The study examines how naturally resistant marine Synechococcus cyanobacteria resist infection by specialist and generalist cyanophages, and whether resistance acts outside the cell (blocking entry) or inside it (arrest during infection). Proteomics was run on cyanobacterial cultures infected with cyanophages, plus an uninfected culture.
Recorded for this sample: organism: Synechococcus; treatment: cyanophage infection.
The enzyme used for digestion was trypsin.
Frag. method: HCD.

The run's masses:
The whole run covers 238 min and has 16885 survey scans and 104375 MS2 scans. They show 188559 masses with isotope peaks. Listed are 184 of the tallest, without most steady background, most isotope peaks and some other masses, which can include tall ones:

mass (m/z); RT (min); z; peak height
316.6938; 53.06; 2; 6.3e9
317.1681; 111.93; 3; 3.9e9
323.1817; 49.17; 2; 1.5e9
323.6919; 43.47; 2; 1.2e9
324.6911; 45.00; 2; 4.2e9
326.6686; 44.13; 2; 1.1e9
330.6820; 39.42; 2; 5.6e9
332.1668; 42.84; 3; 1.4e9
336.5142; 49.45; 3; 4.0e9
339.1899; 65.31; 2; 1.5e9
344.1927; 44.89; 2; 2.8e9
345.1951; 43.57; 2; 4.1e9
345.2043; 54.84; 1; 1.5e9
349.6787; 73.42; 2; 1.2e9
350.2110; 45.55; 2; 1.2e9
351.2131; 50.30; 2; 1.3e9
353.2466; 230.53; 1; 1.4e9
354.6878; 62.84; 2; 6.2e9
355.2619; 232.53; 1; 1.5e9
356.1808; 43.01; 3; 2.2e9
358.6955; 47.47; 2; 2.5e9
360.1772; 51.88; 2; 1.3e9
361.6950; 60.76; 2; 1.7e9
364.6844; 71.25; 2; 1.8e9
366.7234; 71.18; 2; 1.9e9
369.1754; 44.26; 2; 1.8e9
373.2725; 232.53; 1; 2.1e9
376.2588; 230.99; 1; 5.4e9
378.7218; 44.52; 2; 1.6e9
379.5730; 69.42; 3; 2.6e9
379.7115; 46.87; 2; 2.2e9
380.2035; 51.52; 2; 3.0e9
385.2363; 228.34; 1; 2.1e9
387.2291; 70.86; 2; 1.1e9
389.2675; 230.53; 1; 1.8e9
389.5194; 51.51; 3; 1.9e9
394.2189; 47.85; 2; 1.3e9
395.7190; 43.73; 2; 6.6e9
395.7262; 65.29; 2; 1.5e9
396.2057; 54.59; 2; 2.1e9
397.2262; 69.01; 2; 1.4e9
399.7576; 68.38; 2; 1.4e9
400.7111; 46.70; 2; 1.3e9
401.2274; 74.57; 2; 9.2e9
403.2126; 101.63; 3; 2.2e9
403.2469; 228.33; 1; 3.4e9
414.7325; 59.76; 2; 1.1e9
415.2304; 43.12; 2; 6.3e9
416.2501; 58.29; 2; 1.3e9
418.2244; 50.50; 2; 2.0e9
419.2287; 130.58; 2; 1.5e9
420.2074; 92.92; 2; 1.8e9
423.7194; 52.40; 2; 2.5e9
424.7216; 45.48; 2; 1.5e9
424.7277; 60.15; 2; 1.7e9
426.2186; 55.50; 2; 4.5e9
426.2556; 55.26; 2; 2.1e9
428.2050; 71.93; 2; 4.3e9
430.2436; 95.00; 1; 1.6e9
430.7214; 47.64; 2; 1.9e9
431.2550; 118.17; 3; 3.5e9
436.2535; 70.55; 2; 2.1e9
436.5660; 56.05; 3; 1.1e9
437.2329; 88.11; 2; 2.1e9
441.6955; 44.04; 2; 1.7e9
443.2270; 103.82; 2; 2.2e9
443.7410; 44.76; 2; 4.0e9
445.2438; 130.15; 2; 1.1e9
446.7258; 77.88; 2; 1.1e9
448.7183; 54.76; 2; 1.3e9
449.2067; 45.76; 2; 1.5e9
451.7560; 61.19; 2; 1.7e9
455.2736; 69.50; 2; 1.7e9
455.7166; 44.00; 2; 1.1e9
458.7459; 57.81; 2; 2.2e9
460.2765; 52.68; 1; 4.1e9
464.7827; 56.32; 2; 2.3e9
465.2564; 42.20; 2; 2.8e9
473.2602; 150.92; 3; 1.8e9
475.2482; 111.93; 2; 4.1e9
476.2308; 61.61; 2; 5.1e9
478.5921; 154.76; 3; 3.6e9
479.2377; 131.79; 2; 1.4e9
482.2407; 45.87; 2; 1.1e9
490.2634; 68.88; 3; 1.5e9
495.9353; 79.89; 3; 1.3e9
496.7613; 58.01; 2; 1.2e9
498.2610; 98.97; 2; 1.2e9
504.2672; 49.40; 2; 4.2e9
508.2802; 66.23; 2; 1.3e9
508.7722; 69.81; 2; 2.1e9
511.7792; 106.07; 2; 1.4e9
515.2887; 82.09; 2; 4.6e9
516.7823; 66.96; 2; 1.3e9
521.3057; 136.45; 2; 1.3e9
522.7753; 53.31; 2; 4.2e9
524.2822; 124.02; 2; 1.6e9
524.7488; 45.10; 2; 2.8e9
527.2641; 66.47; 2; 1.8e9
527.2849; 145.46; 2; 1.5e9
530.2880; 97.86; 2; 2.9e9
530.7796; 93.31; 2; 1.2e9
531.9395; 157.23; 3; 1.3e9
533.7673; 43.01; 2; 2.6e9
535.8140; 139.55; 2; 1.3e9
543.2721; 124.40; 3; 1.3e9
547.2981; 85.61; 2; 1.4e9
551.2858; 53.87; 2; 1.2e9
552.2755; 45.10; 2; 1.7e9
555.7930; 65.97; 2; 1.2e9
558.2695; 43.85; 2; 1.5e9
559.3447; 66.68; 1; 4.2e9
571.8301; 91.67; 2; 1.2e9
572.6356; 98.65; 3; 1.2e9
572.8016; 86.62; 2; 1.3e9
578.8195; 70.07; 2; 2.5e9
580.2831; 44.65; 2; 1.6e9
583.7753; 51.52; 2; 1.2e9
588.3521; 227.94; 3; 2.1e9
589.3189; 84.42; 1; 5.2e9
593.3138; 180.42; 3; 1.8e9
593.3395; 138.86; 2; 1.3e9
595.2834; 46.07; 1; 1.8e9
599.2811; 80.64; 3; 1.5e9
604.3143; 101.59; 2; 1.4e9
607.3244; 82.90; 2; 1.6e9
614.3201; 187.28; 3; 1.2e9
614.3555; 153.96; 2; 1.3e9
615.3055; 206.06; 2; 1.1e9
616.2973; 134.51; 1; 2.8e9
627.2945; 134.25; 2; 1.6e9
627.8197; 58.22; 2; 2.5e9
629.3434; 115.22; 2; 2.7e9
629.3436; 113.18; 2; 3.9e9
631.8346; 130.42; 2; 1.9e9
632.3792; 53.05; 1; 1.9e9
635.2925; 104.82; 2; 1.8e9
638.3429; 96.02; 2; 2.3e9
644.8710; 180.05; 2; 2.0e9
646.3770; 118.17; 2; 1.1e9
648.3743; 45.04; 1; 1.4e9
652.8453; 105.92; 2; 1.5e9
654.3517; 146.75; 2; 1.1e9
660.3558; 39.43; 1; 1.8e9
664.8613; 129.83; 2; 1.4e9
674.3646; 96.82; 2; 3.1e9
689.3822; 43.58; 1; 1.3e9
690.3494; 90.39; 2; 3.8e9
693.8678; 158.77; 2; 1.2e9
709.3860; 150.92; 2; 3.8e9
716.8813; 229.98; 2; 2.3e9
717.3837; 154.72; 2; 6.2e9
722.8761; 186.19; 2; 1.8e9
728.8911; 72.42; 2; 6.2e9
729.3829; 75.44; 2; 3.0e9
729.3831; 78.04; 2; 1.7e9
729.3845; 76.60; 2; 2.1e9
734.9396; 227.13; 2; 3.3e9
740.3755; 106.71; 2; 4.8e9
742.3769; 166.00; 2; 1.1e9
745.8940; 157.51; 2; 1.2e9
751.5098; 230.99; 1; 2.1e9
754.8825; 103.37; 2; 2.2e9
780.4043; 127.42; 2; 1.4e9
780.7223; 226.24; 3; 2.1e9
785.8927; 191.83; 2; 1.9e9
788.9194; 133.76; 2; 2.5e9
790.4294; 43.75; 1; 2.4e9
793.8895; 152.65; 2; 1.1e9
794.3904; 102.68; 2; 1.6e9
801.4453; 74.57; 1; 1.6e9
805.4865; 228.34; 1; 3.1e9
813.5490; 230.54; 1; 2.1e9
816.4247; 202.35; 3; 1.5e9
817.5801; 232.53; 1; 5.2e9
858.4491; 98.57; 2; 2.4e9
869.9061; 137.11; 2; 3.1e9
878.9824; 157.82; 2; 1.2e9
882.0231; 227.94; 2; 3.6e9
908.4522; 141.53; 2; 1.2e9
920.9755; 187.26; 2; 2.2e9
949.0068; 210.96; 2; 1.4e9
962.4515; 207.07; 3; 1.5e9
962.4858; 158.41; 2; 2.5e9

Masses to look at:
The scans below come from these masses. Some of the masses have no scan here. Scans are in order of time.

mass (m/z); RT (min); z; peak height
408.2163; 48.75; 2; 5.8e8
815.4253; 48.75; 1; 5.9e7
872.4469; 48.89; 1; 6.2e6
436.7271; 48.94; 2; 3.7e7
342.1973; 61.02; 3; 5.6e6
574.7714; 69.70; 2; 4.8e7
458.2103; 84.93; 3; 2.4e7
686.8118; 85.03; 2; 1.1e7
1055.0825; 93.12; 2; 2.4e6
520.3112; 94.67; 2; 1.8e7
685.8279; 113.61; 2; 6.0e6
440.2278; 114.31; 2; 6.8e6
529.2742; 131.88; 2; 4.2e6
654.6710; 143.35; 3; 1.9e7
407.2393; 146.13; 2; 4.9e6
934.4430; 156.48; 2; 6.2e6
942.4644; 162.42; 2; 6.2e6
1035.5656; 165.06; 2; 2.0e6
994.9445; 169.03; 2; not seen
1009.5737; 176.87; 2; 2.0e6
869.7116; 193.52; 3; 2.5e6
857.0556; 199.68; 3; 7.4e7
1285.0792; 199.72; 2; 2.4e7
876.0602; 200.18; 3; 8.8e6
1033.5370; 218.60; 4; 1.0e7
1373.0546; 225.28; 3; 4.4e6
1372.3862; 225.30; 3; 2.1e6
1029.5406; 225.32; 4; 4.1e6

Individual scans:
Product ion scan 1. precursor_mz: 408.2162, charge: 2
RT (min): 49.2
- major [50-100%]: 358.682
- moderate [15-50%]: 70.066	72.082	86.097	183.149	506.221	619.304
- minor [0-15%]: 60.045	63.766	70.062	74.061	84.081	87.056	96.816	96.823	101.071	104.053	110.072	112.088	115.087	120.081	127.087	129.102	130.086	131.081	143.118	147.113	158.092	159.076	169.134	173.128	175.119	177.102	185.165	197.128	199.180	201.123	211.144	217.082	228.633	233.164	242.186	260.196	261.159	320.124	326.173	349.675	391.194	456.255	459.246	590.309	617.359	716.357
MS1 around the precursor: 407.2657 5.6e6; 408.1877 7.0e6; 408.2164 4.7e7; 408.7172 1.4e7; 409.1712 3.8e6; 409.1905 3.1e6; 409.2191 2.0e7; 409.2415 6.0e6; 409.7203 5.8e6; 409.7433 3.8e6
ID: VPLDSER
Probability: 95%
Fragment ions:
| m/z | ion |
|---|---|
| 60.045 | immonium S |
| 70.066 | immonium P |
| 72.082 | immonium V |
| 86.097 | immonium L/I |
| 112.088 | immonium R-NH3 |
| 158.092 | y(1)-NH3 |
| 169.134 | a(2) |
| 175.119 | y(1) |
| 183.149 | int. PL-CO |
| 197.128 | b(2) |
| 211.144 | int. PL |
| 217.082 | int. SE |
| 326.173 | int. PLD |
| 349.675 | y(6)-H2O++ |
| 358.682 | y(6)++ |
| 391.194 | y(3) |
| 506.221 | y(4) |
| 619.304 | y(5) |
| 716.357 | y(6) |

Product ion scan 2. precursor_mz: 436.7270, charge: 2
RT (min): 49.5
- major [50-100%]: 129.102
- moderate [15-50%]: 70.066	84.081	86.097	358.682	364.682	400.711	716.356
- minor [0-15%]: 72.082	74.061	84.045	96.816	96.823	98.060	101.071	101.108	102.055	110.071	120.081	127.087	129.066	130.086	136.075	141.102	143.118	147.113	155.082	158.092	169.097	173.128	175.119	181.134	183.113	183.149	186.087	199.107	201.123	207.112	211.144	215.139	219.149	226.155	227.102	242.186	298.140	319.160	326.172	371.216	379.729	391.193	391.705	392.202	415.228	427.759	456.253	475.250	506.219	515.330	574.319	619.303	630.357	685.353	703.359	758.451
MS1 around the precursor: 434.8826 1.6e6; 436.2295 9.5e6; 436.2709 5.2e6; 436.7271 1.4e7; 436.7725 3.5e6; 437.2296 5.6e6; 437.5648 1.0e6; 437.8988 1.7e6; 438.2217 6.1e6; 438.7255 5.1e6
Compared with scan 1, the neutral mass is about 57.02 Da heavier. Recurring here: scan 1's y(1), y(3), y(4), y(5), y(6) and y(6)++.
ID: [Carbamidomethyl]-VPLDSER
Probability: 90%
Fragment ions:
| m/z | ion |
|---|---|
| 70.066 | immonium P |
| 72.082 | immonium V |
| 84.045 | immonium E-H2O |
| 86.097 | immonium L/I |
| 102.055 | immonium E |
| 129.102 | a(1) |
| 158.092 | y(1)-NH3 |
| 175.119 | y(1) |
| 183.149 | int. PL-CO |
| 211.144 | int. PL |
| 226.155 | a(2) |
| 326.172 | int. PLD |
| 358.682 | y(6)++ |
| 391.193 | y(3) |
| 506.219 | y(4) |
| 619.303 | y(5) |
| 716.356 | y(6) |

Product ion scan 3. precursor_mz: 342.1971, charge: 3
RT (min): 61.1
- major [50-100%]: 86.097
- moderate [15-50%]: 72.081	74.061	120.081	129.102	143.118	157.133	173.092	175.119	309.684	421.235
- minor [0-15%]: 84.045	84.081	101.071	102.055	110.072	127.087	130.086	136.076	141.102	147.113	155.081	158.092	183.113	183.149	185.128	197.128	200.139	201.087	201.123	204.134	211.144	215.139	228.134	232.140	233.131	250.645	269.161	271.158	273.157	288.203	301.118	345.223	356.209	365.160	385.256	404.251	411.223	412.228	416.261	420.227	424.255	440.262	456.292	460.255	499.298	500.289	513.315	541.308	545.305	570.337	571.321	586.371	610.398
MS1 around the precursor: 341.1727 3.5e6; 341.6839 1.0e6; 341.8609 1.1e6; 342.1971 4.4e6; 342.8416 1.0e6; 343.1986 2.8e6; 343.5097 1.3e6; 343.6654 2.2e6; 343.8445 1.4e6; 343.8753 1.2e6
ID: unidentified

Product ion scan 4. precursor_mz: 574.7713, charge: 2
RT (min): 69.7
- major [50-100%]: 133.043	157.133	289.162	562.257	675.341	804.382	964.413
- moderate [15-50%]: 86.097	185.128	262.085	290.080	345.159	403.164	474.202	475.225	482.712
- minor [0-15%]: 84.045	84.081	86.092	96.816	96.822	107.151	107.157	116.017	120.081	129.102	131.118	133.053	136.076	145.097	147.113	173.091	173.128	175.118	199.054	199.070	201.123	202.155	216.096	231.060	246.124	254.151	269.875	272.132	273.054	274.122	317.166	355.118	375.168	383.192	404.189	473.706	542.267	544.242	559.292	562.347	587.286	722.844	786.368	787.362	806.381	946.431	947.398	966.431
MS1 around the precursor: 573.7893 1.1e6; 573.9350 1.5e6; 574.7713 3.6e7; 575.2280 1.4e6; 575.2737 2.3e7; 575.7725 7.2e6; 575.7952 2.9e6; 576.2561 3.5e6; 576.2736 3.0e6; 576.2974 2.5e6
ID: ALC[Carbamidomethyl]ELSADNR
Probability: 99%
Fragment ions:
| m/z | ion |
|---|---|
| 84.045 | immonium E-H2O |
| 86.097 | immonium L/I |
| 133.043 | immonium C(cam) |
| 157.133 | a(2) |
| 173.128 | int. LS-CO |
| 175.118 | y(1) |
| 185.128 | b(2) |
| 201.123 | int. LS |
| 246.124 | int. LC[Carbamidomethyl]-CO |
| 262.085 | int. C[Carbamidomethyl]E-CO |
| 272.132 | y(2)-NH3 |
| 274.122 | int. LC[Carbamidomethyl] |
| 289.162 | y(2) |
| 290.080 | int. C[Carbamidomethyl]E |
| 317.166 | a(3) |
| 345.159 | b(3) |
| 403.164 | int. LC[Carbamidomethyl]E |
| 404.189 | y(3) |
| 473.706 | y(8)-H2O++ |
| 474.202 | b(4) |
| 475.225 | y(4) |
| 482.712 | y(8)++ |
| 544.242 | y(5)-H2O |
| 559.292 | a(5) |
| 562.257 | y(5) |
| 587.286 | b(5) |
| 675.341 | y(6) |
| 786.368 | y(7)-H2O |
| 787.362 | y(7)-NH3 |
| 804.382 | y(7) |
| 964.413 | y(8) |

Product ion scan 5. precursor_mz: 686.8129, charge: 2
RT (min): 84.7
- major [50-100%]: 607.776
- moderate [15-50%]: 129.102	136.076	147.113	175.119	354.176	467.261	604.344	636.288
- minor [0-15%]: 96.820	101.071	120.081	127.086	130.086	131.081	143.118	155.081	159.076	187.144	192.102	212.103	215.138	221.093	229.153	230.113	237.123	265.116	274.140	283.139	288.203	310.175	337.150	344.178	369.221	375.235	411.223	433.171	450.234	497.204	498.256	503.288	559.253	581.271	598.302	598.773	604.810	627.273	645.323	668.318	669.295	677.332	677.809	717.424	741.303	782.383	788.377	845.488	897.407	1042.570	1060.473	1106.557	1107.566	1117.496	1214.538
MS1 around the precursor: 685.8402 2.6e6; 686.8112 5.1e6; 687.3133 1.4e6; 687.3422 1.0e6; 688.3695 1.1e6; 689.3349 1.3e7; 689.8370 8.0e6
ID: TGPGYDHFSTYK
Probability: 99%
Fragment ions:
| m/z | ion |
|---|---|
| 120.081 | immonium F |
| 127.086 | int. GP-CO |
| 129.102 | y(1)-H2O |
| 130.086 | y(1)-NH3 |
| 131.081 | a(2) |
| 136.076 | immonium Y |
| 147.113 | y(1) |
| 155.081 | int. GP |
| 159.076 | b(2) |
| 212.103 | int. GPG |
| 221.093 | int. GY |
| 237.123 | int. TY-CO |
| 265.116 | int. TY |
| 310.175 | y(2) |
| 411.223 | y(3) |
| 433.171 | int. PGYD |
| 498.256 | y(4) |
| 559.253 | y(9)++ |
| 598.773 | y(10)-H2O++ |
| 607.776 | y(10)++ |
| 636.288 | y(11)++ |
| 645.323 | y(5) |
| 677.809 | parent-H2O++ |
| 782.383 | y(6) |
| 897.407 | y(7) |
| 1060.473 | y(8) |
| 1117.496 | y(9) |
| 1214.538 | y(10) |

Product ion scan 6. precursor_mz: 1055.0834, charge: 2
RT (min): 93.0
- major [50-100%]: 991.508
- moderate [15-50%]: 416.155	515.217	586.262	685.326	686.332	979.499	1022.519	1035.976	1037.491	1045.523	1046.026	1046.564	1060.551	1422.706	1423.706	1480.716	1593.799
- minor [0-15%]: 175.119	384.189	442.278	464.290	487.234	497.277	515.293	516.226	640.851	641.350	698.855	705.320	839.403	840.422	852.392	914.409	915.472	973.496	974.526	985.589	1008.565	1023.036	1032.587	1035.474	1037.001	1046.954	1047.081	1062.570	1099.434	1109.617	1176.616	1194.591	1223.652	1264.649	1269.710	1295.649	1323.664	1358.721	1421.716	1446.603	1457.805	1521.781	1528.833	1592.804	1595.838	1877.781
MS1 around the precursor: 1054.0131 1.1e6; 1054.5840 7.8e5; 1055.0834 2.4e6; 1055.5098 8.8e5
ID: LRGTAVTSVNTPAAANAAPVAR via the M+1 peak
Probability: 90%
Fragment ions:
| m/z | ion |
|---|---|
| 175.119 | y(1) |
| 442.278 | y(4) |
| 1008.565 | y(11) |
| 1109.617 | y(12) |
| 1223.652 | y(13) |
| 1595.838 | b(17) |

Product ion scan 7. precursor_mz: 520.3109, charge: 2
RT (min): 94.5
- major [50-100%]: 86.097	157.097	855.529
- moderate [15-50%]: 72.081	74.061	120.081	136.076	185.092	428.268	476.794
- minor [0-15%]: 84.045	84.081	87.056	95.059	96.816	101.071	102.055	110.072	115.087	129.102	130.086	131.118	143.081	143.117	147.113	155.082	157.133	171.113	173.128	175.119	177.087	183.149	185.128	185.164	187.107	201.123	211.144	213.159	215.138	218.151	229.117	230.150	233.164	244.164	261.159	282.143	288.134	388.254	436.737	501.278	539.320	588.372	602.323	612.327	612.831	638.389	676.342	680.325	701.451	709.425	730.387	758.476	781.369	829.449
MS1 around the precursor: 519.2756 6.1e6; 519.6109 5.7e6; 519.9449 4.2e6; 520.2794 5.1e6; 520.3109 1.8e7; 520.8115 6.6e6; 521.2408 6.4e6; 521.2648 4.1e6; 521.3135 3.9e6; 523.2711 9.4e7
ID: SPPGLTVAVAK
Probability: 99%
Fragment ions:
| m/z | ion |
|---|---|
| 72.081 | immonium V |
| 74.061 | immonium T |
| 84.081 | immonium K-NH3 |
| 86.097 | immonium L/I |
| 129.102 | y(1)-H2O |
| 130.086 | y(1)-NH3 |
| 143.117 | int. GL-CO |
| 147.113 | y(1) |
| 155.082 | int. PG |
| 157.097 | a(2) |
| 171.113 | int. GL |
| 185.092 | b(2) |
| 201.123 | y(2)-NH3 |
| 215.138 | int. LT |
| 218.151 | y(2) |
| 244.164 | y(5)++ |
| 282.143 | b(3) |
| 388.254 | y(4) |
| 428.268 | y(9)++ |
| 476.794 | y(10)++ |
| 539.320 | int. PGLTVA |
| 588.372 | y(6) |
| 701.451 | y(7) |
| 758.476 | y(8) |
| 855.529 | y(9) |

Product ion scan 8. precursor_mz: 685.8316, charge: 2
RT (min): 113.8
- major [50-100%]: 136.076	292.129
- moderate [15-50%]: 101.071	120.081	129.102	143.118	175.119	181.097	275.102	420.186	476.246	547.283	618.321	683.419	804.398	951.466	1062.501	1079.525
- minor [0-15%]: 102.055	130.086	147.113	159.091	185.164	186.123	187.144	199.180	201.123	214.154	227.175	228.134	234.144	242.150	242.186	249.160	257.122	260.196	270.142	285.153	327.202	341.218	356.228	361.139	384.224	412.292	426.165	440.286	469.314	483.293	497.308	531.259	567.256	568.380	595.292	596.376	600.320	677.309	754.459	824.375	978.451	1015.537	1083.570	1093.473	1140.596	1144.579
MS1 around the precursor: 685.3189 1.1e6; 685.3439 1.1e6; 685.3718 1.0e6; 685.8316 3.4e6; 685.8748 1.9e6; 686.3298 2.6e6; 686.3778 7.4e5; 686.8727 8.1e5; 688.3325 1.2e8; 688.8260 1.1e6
ID: YQQFWAAGNASK
Probability: 90%
Fragment ions:
| m/z | ion |
|---|---|
| 101.071 | immonium Q |
| 120.081 | immonium F |
| 129.102 | y(1)-H2O |
| 130.086 | y(1)-NH3 |
| 136.076 | immonium Y |
| 147.113 | y(1) |
| 159.091 | immonium W |
| 234.144 | y(2) |
| 257.122 | int. QQ |
| 275.102 | b(2)-NH3 |
| 292.129 | b(2) |
| 420.186 | b(3) |
| 476.246 | y(5) |
| 531.259 | y(10)-H2O++ |
| 547.283 | y(6) |
| 567.256 | b(4) |
| 595.292 | y(11)-H2O++ |
| 618.321 | y(7) |
| 677.309 | parent-NH3++ |
| 804.398 | y(8) |
| 824.375 | b(6) |
| 951.466 | y(9) |
| 1062.501 | y(10)-NH3 |
| 1079.525 | y(10) |

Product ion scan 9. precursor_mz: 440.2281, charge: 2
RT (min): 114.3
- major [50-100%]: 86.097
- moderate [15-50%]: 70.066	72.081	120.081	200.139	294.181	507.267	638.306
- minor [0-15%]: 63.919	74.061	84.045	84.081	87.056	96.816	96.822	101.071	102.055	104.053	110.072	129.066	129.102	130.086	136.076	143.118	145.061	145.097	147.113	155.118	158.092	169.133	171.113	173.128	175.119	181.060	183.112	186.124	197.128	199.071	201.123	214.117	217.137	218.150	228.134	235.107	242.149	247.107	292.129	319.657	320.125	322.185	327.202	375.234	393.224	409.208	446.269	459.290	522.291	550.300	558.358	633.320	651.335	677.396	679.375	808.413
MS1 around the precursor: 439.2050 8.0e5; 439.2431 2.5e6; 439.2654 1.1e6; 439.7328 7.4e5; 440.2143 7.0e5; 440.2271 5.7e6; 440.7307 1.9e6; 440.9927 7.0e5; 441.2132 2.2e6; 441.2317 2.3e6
ID: AGLMNAFR
Probability: 99%
Fragment ions:
| m/z | ion |
|---|---|
| 86.097 | immonium L/I |
| 87.056 | immonium N |
| 101.071 | a(2) |
| 104.053 | immonium M |
| 120.081 | immonium F |
| 129.066 | b(2) |
| 143.118 | int. GL-CO |
| 158.092 | y(1)-NH3 |
| 171.113 | int. GL |
| 175.119 | y(1) |
| 242.149 | b(3) |
| 319.657 | y(5)++ |
| 322.185 | y(2) |
| 393.224 | y(3) |
| 507.267 | y(4) |
| 638.306 | y(5) |
| 808.413 | y(7) |

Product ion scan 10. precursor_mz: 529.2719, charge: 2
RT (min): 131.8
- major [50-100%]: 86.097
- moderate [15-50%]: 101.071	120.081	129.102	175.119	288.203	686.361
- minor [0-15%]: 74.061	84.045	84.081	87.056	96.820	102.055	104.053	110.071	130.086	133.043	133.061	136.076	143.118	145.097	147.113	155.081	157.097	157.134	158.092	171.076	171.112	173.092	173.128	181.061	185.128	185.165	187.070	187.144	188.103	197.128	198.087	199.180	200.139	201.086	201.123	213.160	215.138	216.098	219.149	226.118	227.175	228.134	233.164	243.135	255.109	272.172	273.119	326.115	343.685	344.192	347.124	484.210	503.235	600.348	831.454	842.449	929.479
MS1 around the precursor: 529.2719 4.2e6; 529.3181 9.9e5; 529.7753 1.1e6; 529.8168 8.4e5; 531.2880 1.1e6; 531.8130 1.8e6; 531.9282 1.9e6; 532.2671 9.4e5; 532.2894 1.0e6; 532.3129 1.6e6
ID: [Carbamidomethyl]-ASGVPWDLR
Probability: 85%
Fragment ions:
| m/z | ion |
|---|---|
| 86.097 | immonium L/I |
| 101.071 | a(1) |
| 129.102 | int. GV-CO |
| 157.097 | int. GV |
| 158.092 | y(1)-NH3 |
| 175.119 | y(1) |
| 188.103 | a(2) |
| 197.128 | int. VP |
| 198.087 | b(2)-H2O |
| 216.098 | b(2) |
| 255.109 | b(3)-H2O |
| 273.119 | b(3) |
| 288.203 | y(2) |
| 343.685 | y(5)++ |
| 686.361 | y(5) |
| 842.449 | y(7) |
| 929.479 | y(8) |

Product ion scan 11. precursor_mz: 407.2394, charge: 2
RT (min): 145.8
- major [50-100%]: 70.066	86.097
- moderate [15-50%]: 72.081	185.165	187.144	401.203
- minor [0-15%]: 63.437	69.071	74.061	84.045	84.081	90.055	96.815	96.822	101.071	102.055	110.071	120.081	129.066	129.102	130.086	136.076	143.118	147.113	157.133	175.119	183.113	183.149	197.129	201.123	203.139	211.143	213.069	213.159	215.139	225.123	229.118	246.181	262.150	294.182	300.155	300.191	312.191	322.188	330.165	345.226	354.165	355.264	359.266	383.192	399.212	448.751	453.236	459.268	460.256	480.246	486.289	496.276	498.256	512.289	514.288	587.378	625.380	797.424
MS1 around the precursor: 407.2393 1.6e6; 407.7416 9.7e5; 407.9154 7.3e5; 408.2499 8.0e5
ID: TIDALPLA
Probability: 99%
Fragment ions:
| m/z | ion |
|---|---|
| 70.066 | immonium P |
| 74.061 | a(1) |
| 86.097 | immonium L/I |
| 90.055 | y(1) |
| 183.149 | int. LP-CO |
| 187.144 | a(2) |
| 197.129 | b(2)-H2O |
| 201.123 | int. ID-CO |
| 203.139 | y(2) |
| 211.143 | int. LP |
| 215.139 | b(2) |
| 229.118 | int. ID |
| 300.155 | int. IDA |
| 300.191 | y(3) |
| 330.165 | b(3) |
| 383.192 | b(4)-H2O |
| 401.203 | b(4) |
| 486.289 | a(5) |
| 496.276 | b(5)-H2O |
| 514.288 | b(5) |

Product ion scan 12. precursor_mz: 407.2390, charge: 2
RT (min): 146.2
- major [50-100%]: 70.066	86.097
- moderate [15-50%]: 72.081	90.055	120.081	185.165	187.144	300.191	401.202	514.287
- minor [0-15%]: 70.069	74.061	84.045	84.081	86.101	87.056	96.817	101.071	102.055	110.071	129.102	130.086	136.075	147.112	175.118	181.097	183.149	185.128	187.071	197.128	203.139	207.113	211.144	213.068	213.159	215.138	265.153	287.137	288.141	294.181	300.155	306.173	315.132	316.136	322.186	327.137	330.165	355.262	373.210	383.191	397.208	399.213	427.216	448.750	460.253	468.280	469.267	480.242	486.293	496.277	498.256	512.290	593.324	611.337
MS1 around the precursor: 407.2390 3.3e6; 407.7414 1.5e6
The same precursor as scan 11 and at about the same time. Recurring here: scan 11's b(2), b(3), b(4), b(5), y(1), y(2) and y(3).
ID: TIDALPLA
Probability: 99%
Fragment ions:
| m/z | ion |
|---|---|
| 70.066 | immonium P |
| 74.061 | a(1) |
| 86.097 | immonium L/I |
| 90.055 | y(1) |
| 183.149 | int. LP-CO |
| 185.128 | y(2)-H2O |
| 187.071 | int. DA |
| 187.144 | a(2) |
| 197.128 | b(2)-H2O |
| 203.139 | y(2) |
| 211.144 | int. LP |
| 215.138 | b(2) |
| 300.155 | int. IDA |
| 300.191 | y(3) |
| 330.165 | b(3) |
| 373.210 | a(4) |
| 383.191 | b(4)-H2O |
| 397.208 | int. DALP |
| 401.202 | b(4) |
| 486.293 | a(5) |
| 496.277 | b(5)-H2O |
| 514.287 | b(5) |
| 593.324 | b(6)-H2O |
| 611.337 | b(6) |

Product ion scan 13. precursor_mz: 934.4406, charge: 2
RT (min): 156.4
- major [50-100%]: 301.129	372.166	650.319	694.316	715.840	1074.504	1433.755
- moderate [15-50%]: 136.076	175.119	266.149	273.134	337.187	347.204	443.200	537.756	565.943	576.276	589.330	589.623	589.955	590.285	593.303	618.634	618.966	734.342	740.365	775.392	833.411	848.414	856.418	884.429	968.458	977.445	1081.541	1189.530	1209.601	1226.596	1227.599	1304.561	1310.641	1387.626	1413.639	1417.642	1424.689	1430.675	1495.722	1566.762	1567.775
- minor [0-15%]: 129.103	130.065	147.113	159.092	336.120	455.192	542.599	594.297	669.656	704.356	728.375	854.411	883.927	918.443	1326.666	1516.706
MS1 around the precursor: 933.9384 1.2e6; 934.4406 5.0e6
ID: no peptide assigned

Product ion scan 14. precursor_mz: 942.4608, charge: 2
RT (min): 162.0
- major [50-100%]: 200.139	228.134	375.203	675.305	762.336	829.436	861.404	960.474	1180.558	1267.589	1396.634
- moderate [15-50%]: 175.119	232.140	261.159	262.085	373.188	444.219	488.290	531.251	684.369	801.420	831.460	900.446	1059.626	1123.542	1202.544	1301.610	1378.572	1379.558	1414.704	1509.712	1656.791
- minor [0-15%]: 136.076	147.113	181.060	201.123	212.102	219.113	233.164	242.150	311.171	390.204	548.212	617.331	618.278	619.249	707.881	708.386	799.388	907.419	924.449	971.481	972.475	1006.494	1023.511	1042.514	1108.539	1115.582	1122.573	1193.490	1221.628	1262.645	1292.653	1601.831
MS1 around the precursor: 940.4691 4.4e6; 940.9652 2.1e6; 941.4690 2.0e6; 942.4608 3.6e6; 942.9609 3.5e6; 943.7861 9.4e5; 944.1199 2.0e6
ID: NLFLESGYVVSGSSPDGR
Probability: 99%
Fragment ions:
| m/z | ion |
|---|---|
| 136.076 | immonium Y |
| 175.119 | y(1) |
| 200.139 | a(2) |
| 228.134 | b(2) |
| 232.140 | y(2) |
| 233.164 | int. LF-CO |
| 261.159 | int. LF |
| 375.203 | b(3) |
| 390.204 | int. FLE |
| 444.219 | y(4) |
| 488.290 | b(4) |
| 531.251 | y(5) |
| 617.331 | b(5) |
| 618.278 | y(6) |
| 675.305 | y(7) |
| 762.336 | y(8) |
| 861.404 | y(9) |
| 907.419 | b(8)-NH3 |
| 924.449 | b(8) |
| 960.474 | y(10) |
| 1006.494 | b(9)-NH3 |
| 1023.511 | b(9) |
| 1122.573 | b(10) |
| 1123.542 | y(11) |
| 1180.558 | y(12) |
| 1267.589 | y(13) |
| 1396.634 | y(14) |
| 1509.712 | y(15) |
| 1656.791 | y(16) |

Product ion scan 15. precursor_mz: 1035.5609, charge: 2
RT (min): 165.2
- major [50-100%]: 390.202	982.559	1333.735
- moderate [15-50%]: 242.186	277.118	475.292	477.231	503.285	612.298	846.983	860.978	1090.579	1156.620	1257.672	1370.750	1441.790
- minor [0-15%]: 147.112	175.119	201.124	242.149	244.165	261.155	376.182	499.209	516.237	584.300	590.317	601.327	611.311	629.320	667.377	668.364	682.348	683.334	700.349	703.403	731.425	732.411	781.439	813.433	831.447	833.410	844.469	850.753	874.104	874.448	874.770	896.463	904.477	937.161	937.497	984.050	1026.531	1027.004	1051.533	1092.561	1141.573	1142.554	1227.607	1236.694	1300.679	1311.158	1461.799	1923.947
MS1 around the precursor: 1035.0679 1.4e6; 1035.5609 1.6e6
ID: LSSGNGIAITPEQVLITN[Deamidated]GGK
Probability: 98%
Fragment ions:
| m/z | ion |
|---|---|
| 147.112 | y(1) |
| 201.124 | b(2) |
| 242.149 | int. GIA |
| 261.155 | y(3) |
| 376.182 | y(4) |
| 477.231 | y(5) |
| 499.209 | b(6)-NH3 |
| 516.237 | b(6) |
| 590.317 | y(6) |
| 601.327 | a(7) |
| 611.311 | b(7)-H2O |
| 612.298 | b(7)-NH3 |
| 629.320 | b(7) |
| 682.348 | b(8)-H2O |
| 683.334 | b(8)-NH3 |
| 700.349 | b(8) |
| 703.403 | y(7) |
| 813.433 | b(9) |
| 1156.620 | y(11) |
| 1257.672 | y(12) |
| 1370.750 | y(13) |
| 1441.790 | y(14) |

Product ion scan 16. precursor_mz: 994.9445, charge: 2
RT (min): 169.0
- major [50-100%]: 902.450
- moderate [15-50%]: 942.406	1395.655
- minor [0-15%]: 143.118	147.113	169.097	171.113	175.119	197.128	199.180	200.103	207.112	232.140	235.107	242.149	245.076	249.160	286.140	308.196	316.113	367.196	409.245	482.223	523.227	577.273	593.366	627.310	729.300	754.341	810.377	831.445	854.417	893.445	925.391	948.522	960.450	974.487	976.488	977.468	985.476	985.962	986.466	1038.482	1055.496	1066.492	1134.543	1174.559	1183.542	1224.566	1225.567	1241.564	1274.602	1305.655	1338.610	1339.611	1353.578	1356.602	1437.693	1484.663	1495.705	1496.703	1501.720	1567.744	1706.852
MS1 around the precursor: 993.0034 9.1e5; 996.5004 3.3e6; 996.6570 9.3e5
ID: AYEEGVNWLDSTVSGM[Oxidation]GR via the M+2 peak
Probability: 80%
Could also be: AYEEGVN[Deamidated]WLDSTVSGM[Oxidation]GR via the M+1 peak - 10%
The extra dalton could be deamidation or an isotope peak.
Fragment ions for the leading candidate:
| m/z | ion |
|---|---|
| 175.119 | y(1) |
| 207.112 | a(2) |
| 232.140 | y(2) |
| 235.107 | b(2) |
| 523.227 | y(5) |
| 810.377 | y(8) |
| 974.487 | y(10)-CH4SO |
| 1038.482 | y(10) |
| 1224.566 | y(11) |
| 1225.567 | y(11) 13C |
| 1274.602 | y(12)-CH4SO |
| 1338.610 | y(12) |
| 1339.611 | y(12) 13C |

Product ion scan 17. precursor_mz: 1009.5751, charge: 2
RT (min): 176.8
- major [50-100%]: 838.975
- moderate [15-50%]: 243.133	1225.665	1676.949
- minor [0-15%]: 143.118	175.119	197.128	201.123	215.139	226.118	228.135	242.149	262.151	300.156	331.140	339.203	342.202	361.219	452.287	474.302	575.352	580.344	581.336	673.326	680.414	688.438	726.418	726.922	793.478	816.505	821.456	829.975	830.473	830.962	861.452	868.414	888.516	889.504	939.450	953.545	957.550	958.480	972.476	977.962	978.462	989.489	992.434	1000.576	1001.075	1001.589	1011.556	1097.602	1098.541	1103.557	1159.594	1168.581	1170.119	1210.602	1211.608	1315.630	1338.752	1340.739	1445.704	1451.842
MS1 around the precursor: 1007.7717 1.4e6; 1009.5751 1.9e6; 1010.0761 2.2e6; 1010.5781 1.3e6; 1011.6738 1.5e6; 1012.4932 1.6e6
ID: ELVPQLIQSGHQLTLVSR
Probability: 99%
Fragment ions:
| m/z | ion |
|---|---|
| 175.119 | y(1) |
| 197.128 | int. VP |
| 215.139 | a(2) |
| 226.118 | int. PQ |
| 242.149 | int. QL |
| 243.133 | b(2) |
| 262.151 | y(2) |
| 339.203 | int. PQL |
| 342.202 | b(3) |
| 361.219 | y(3) |
| 452.287 | int. PQLI |
| 474.302 | y(4) |
| 575.352 | y(5) |
| 580.344 | int. PQLIQ |
| 688.438 | y(6) |
| 726.418 | y(13)++ |
| 726.922 | y(13)++ 13C |
| 793.478 | b(7) |
| 816.505 | y(7) |
| 829.975 | y(15)-H2O++ |
| 830.473 | y(15)-NH3++ |
| 838.975 | y(15)++ |
| 888.516 | y(16)++ |
| 953.545 | y(8) |
| 1000.576 | parent-H2O++ |
| 1001.075 | parent-NH3++ |
| 1097.602 | y(10) |
| 1225.665 | y(11) |
| 1338.752 | y(12) |
| 1451.842 | y(13) |
| 1676.949 | y(15) |

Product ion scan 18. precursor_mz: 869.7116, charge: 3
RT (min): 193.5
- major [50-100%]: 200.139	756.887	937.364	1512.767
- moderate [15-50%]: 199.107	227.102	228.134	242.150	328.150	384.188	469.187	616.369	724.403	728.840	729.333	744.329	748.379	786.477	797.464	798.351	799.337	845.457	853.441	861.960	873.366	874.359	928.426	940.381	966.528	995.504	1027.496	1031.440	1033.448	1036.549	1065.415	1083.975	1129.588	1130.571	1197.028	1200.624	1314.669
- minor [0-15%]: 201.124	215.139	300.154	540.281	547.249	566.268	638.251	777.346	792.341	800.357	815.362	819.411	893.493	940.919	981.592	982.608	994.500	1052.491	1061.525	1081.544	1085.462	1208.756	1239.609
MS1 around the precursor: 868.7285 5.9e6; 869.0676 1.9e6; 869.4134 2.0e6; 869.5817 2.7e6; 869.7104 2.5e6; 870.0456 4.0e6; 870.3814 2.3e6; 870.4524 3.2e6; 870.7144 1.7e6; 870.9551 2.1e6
ID: VDPETGEFAGVFSAIQPSDSDM[Oxidation]GGR with a sodium ion in place of a proton (+21.982 Da); the site is not settled
Probability: 40%
Fragment ions:
| m/z | ion |
|---|---|
| 469.187 | y(9)++ |
| 638.251 | y(6) |
| 798.351 | y(23)+++ |
| 873.366 | y(9)-CH4SO |
| 937.364 | y(9) |
| 1033.448 | y(20)++ |
| 1065.415 | y(10) |
| 1083.975 | y(21)++ |
| 1197.028 | y(23)++ |

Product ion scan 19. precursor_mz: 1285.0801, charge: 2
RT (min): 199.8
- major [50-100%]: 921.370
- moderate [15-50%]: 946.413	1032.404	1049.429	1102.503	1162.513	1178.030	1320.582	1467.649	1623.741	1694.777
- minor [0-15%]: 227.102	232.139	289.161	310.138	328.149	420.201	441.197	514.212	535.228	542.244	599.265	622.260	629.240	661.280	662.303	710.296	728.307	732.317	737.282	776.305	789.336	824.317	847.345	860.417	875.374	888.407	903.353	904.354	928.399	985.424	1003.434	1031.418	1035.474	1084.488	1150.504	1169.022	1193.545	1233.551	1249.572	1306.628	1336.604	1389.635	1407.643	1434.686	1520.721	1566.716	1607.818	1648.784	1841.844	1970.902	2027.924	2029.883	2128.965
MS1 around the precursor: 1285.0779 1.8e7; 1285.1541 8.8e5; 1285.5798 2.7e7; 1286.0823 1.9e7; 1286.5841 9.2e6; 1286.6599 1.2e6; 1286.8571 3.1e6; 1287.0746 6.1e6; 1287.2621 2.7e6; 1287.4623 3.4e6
ID: VDPETGEFAGVFSAIQPSDSDMGGR
Probability: 99%
Fragment ions:
| m/z | ion |
|---|---|
| 227.102 | int. PE |
| 232.139 | y(2) |
| 289.161 | y(3) |
| 310.138 | int. PET-H2O |
| 328.149 | int. PET |
| 420.201 | y(4) |
| 441.197 | b(4) |
| 514.212 | int. PETGE |
| 535.228 | y(5) |
| 542.244 | b(5) |
| 599.265 | b(6) |
| 622.260 | y(6) |
| 661.280 | int. PETGEF |
| 710.296 | b(7)-H2O |
| 728.307 | b(7) |
| 737.282 | y(7) |
| 824.317 | y(8) |
| 875.374 | b(8) |
| 903.353 | y(9)-H2O |
| 921.370 | y(9) |
| 928.399 | b(9)-H2O |
| 946.413 | b(9) |
| 985.424 | b(10)-H2O |
| 1003.434 | b(10) |
| 1031.418 | y(10)-H2O |
| 1032.404 | y(10)-NH3 |
| 1049.429 | y(10) |
| 1084.488 | b(11)-H2O |
| 1102.503 | b(11) |
| 1162.513 | y(11) |
| 1169.022 | y(23)-H2O++ |
| 1178.030 | y(23)++ |
| 1233.551 | y(12) |
| 1249.572 | b(12) |
| 1320.582 | y(13) |
| 1336.604 | b(13) |
| 1389.635 | b(14)-H2O |
| 1407.643 | b(14) |
| 1467.649 | y(14) |
| 1520.721 | b(15) |
| 1566.716 | y(15) |
| 1623.741 | y(16) |
| 1648.784 | b(16) |
| 1694.777 | y(17) |
| 1841.844 | y(18) |
| 1970.902 | y(19) |
| 2027.924 | y(20) |
| 2128.965 | y(21) |

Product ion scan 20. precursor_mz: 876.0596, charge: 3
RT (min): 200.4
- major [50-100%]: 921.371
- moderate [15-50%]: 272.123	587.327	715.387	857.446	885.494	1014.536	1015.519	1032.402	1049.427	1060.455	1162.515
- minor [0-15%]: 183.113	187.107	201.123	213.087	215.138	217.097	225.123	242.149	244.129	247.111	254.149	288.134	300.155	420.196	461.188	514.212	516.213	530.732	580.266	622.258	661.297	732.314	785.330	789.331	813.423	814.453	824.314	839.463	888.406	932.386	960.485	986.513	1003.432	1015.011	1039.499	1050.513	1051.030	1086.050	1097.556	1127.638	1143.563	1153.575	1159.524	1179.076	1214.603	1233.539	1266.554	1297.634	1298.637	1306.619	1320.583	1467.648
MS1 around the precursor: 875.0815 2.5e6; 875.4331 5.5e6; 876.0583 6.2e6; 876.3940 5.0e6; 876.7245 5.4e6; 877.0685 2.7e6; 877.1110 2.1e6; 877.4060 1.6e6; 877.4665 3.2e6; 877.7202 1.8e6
Compared with scan 19, this peptide measures about 57.01 Da heavier. Shared peaks include scan 19's y(6), y(8), y(9), y(10), y(11), y(12), y(13) and y(14). Shifted by that mass: scan 19's b(7) to 785.330, b(8) to 932.386, b(9) to 1003.432, b(10) to 1060.455, b(11) to 1159.524.
ID: [Carbamidomethyl]-VDPETGEFAGVFSAIQPSDSDMGGR
Probability: 65%
Could also be: VD[Carbamidomethyl]PETGEFAGVFSAIQPSDSDMGGR - 5%
The peaks do not settle the modification site.
Fragment ions for the leading candidate:
| m/z | ion |
|---|---|
| 213.087 | int. DP |
| 242.149 | int. IQ |
| 244.129 | a(2) |
| 272.123 | b(2) |
| 420.196 | y(4) |
| 461.188 | y(9)++ |
| 514.212 | int. PETGE |
| 516.213 | y(10)-H2O++ |
| 622.258 | y(6) |
| 785.330 | b(7) |
| 824.314 | y(8) |
| 921.371 | y(9) |
| 932.386 | b(8) |
| 1003.432 | b(9) |
| 1032.402 | y(10)-NH3 |
| 1049.427 | y(10) |
| 1060.455 | b(10) |
| 1159.524 | b(11) |
| 1162.515 | y(11) |
| 1233.539 | y(12) |
| 1320.583 | y(13) |
| 1467.648 | y(14) |

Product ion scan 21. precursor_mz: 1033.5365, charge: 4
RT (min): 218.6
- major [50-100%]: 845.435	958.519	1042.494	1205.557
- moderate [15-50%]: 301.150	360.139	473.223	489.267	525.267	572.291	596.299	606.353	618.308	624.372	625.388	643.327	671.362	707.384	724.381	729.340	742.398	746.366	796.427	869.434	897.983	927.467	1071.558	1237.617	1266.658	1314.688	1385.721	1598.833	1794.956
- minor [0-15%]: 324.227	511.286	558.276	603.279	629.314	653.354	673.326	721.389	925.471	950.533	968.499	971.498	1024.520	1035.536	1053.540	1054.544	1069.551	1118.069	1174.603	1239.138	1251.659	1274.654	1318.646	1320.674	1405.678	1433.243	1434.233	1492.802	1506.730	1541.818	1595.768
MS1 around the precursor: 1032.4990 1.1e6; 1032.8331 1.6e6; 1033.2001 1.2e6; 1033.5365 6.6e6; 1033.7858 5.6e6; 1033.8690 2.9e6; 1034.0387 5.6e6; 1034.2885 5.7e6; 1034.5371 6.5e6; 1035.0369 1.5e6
ID: TEEIVVAPGQLEPVGSVQDIQM[Oxidation]PVGGVADQILVQEGDAVK
Probability: 90%
Fragment ions:
| m/z | ion |
|---|---|
| 360.139 | b(3) |
| 473.223 | b(4) |
| 489.267 | y(5) |
| 525.267 | int. PGQLE |
| 572.291 | b(5) |
| 618.308 | y(6) |
| 653.354 | b(6)-H2O |
| 671.362 | b(6) |
| 724.381 | b(7)-H2O |
| 729.340 | y(7)-NH3 |
| 742.398 | b(7) |
| 746.366 | y(7) |
| 845.435 | y(8) |
| 897.983 | y(18)++ |
| 958.519 | y(9) |
| 971.498 | y(19)++ |
| 1024.520 | b(10) |
| 1035.536 | y(20)++ |
| 1266.658 | b(12) |
| 1314.688 | y(12) |
| 1385.721 | y(13) |
| 1433.243 | y(28)++ |
| 1541.818 | y(15) |
| 1598.833 | y(16) |
| 1794.956 | y(18) |

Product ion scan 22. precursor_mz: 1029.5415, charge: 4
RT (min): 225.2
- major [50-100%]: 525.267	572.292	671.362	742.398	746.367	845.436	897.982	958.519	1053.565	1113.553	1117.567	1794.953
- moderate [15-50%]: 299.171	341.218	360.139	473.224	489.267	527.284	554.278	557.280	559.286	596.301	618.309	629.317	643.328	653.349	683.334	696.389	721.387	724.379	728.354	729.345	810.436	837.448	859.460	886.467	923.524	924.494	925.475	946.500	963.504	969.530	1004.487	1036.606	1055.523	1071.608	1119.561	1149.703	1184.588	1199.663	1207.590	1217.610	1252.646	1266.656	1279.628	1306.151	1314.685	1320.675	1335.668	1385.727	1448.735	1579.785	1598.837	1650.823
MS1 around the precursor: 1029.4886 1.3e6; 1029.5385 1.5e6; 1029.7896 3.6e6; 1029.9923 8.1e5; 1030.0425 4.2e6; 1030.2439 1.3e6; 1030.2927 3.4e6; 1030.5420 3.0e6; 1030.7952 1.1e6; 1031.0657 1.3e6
Compared with scan 21, this peptide measures about 15.98 Da lighter. The peaks in common include that scan's y(7), y(8), y(9), y(12), y(13), y(16), y(18) and y(18)++. Shifted by that mass, divided by the ion's charge: scan 21's y(19)++ to 963.504.
ID: TEEIVVAPGQLEPVGSVQDIQMPVGGVADQILVQEGDAVK
Probability: 90%
Fragment ions:
| m/z | ion |
|---|---|
| 299.171 | int. GQL |
| 341.218 | int. LVQ |
| 360.139 | b(3) |
| 473.224 | b(4) |
| 489.267 | y(5) |
| 525.267 | int. PGQLE |
| 554.278 | b(5)-H2O |
| 572.292 | b(5) |
| 618.309 | y(6) |
| 653.349 | b(6)-H2O |
| 671.362 | b(6) |
| 728.354 | y(7)-H2O |
| 729.345 | y(7)-NH3 |
| 742.398 | b(7) |
| 746.367 | y(7) |
| 845.436 | y(8) |
| 897.982 | y(18)++ |
| 958.519 | y(9) |
| 963.504 | y(19)++ |
| 1071.608 | y(10) |
| 1199.663 | y(11) |
| 1266.656 | b(12) |
| 1314.685 | y(12) |
| 1385.727 | y(13) |
| 1598.837 | y(16) |
| 1794.953 | y(18) |

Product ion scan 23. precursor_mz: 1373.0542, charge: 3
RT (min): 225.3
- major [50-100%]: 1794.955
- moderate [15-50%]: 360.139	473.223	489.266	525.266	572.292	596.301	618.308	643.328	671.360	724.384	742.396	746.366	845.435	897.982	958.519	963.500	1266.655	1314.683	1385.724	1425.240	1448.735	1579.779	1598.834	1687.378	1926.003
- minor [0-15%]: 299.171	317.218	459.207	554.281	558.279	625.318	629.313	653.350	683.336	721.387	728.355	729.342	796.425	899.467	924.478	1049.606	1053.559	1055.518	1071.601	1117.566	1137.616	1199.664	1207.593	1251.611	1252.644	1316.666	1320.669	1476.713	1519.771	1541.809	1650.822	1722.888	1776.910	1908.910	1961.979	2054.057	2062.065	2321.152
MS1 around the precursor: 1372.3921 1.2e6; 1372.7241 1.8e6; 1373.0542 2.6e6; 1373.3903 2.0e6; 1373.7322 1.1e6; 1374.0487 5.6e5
ID: TEEIVVAPGQLEPVGSVQDIQMPVGGVADQILVQEGDAVK via the M+2 peak
Probability: 99%
Fragment ions:
| m/z | ion |
|---|---|
| 299.171 | int. GQL |
| 317.218 | y(3) |
| 360.139 | b(3) |
| 473.223 | b(4) |
| 489.266 | y(5) |
| 525.266 | int. PGQLE |
| 554.281 | b(5)-H2O |
| 572.292 | b(5) |
| 618.308 | y(6) |
| 653.350 | b(6)-H2O |
| 671.360 | b(6) |
| 724.384 | b(7)-H2O |
| 728.355 | y(7)-H2O |
| 729.342 | y(7)-NH3 |
| 742.396 | b(7) |
| 746.366 | y(7) |
| 845.435 | y(8) |
| 897.982 | y(18)++ |
| 958.519 | y(9) |
| 963.500 | y(19)++ |
| 1071.601 | y(10) |
| 1137.616 | b(11) |
| 1199.664 | y(11) |
| 1266.655 | b(12) |
| 1314.683 | y(12) |
| 1385.724 | y(13) |
| 1425.240 | y(28)++ |
| 1541.809 | y(15) |
| 1598.834 | y(16) |
| 1687.378 | y(33)++ |
| 1722.888 | y(34)++ |
| 1794.955 | y(18) |
| 1926.003 | y(19) |
| 2054.057 | y(20) |
| 2062.065 | b(20) |
| 2321.152 | b(22) |

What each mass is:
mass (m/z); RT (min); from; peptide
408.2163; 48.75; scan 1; VPLDSER
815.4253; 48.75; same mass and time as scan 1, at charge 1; VPLDSER
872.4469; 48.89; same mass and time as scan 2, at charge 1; [Carbamidomethyl]-VPLDSER
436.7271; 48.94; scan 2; [Carbamidomethyl]-VPLDSER
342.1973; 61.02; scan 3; no label
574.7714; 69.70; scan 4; ALC[Carbamidomethyl]ELSADNR
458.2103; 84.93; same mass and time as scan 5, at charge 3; TGPGYDHFSTYK
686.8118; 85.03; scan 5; TGPGYDHFSTYK
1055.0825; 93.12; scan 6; LRGTAVTSVNTPAAANAAPVAR via the M+1 peak
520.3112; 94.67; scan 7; SPPGLTVAVAK
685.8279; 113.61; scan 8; YQQFWAAGNASK
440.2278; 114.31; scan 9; AGLMNAFR
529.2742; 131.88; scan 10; [Carbamidomethyl]-ASGVPWDLR
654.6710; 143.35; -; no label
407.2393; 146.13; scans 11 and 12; TIDALPLA
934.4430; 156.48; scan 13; no label
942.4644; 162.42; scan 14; NLFLESGYVVSGSSPDGR
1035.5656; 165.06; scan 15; LSSGNGIAITPEQVLITN[Deamidated]GGK
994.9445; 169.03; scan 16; AYEEGVNWLDSTVSGM[Oxidation]GR via the M+2 peak (uncertain)
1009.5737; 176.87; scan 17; ELVPQLIQSGHQLTLVSR
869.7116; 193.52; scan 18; VDPETGEFAGVFSAIQPSDSDM[Oxidation]GGR with a sodium ion in place of a proton (+21.982 Da) (unlocalised) (only a guess)
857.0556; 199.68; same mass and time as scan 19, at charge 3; VDPETGEFAGVFSAIQPSDSDMGGR
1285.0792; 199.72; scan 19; VDPETGEFAGVFSAIQPSDSDMGGR
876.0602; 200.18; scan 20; [Carbamidomethyl]-VDPETGEFAGVFSAIQPSDSDMGGR (uncertain)
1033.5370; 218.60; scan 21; TEEIVVAPGQLEPVGSVQDIQM[Oxidation]PVGGVADQILVQEGDAVK
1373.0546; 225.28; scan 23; TEEIVVAPGQLEPVGSVQDIQMPVGGVADQILVQEGDAVK via the M+2 peak
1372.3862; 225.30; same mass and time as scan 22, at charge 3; TEEIVVAPGQLEPVGSVQDIQMPVGGVADQILVQEGDAVK
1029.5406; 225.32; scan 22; TEEIVVAPGQLEPVGSVQDIQMPVGGVADQILVQEGDAVK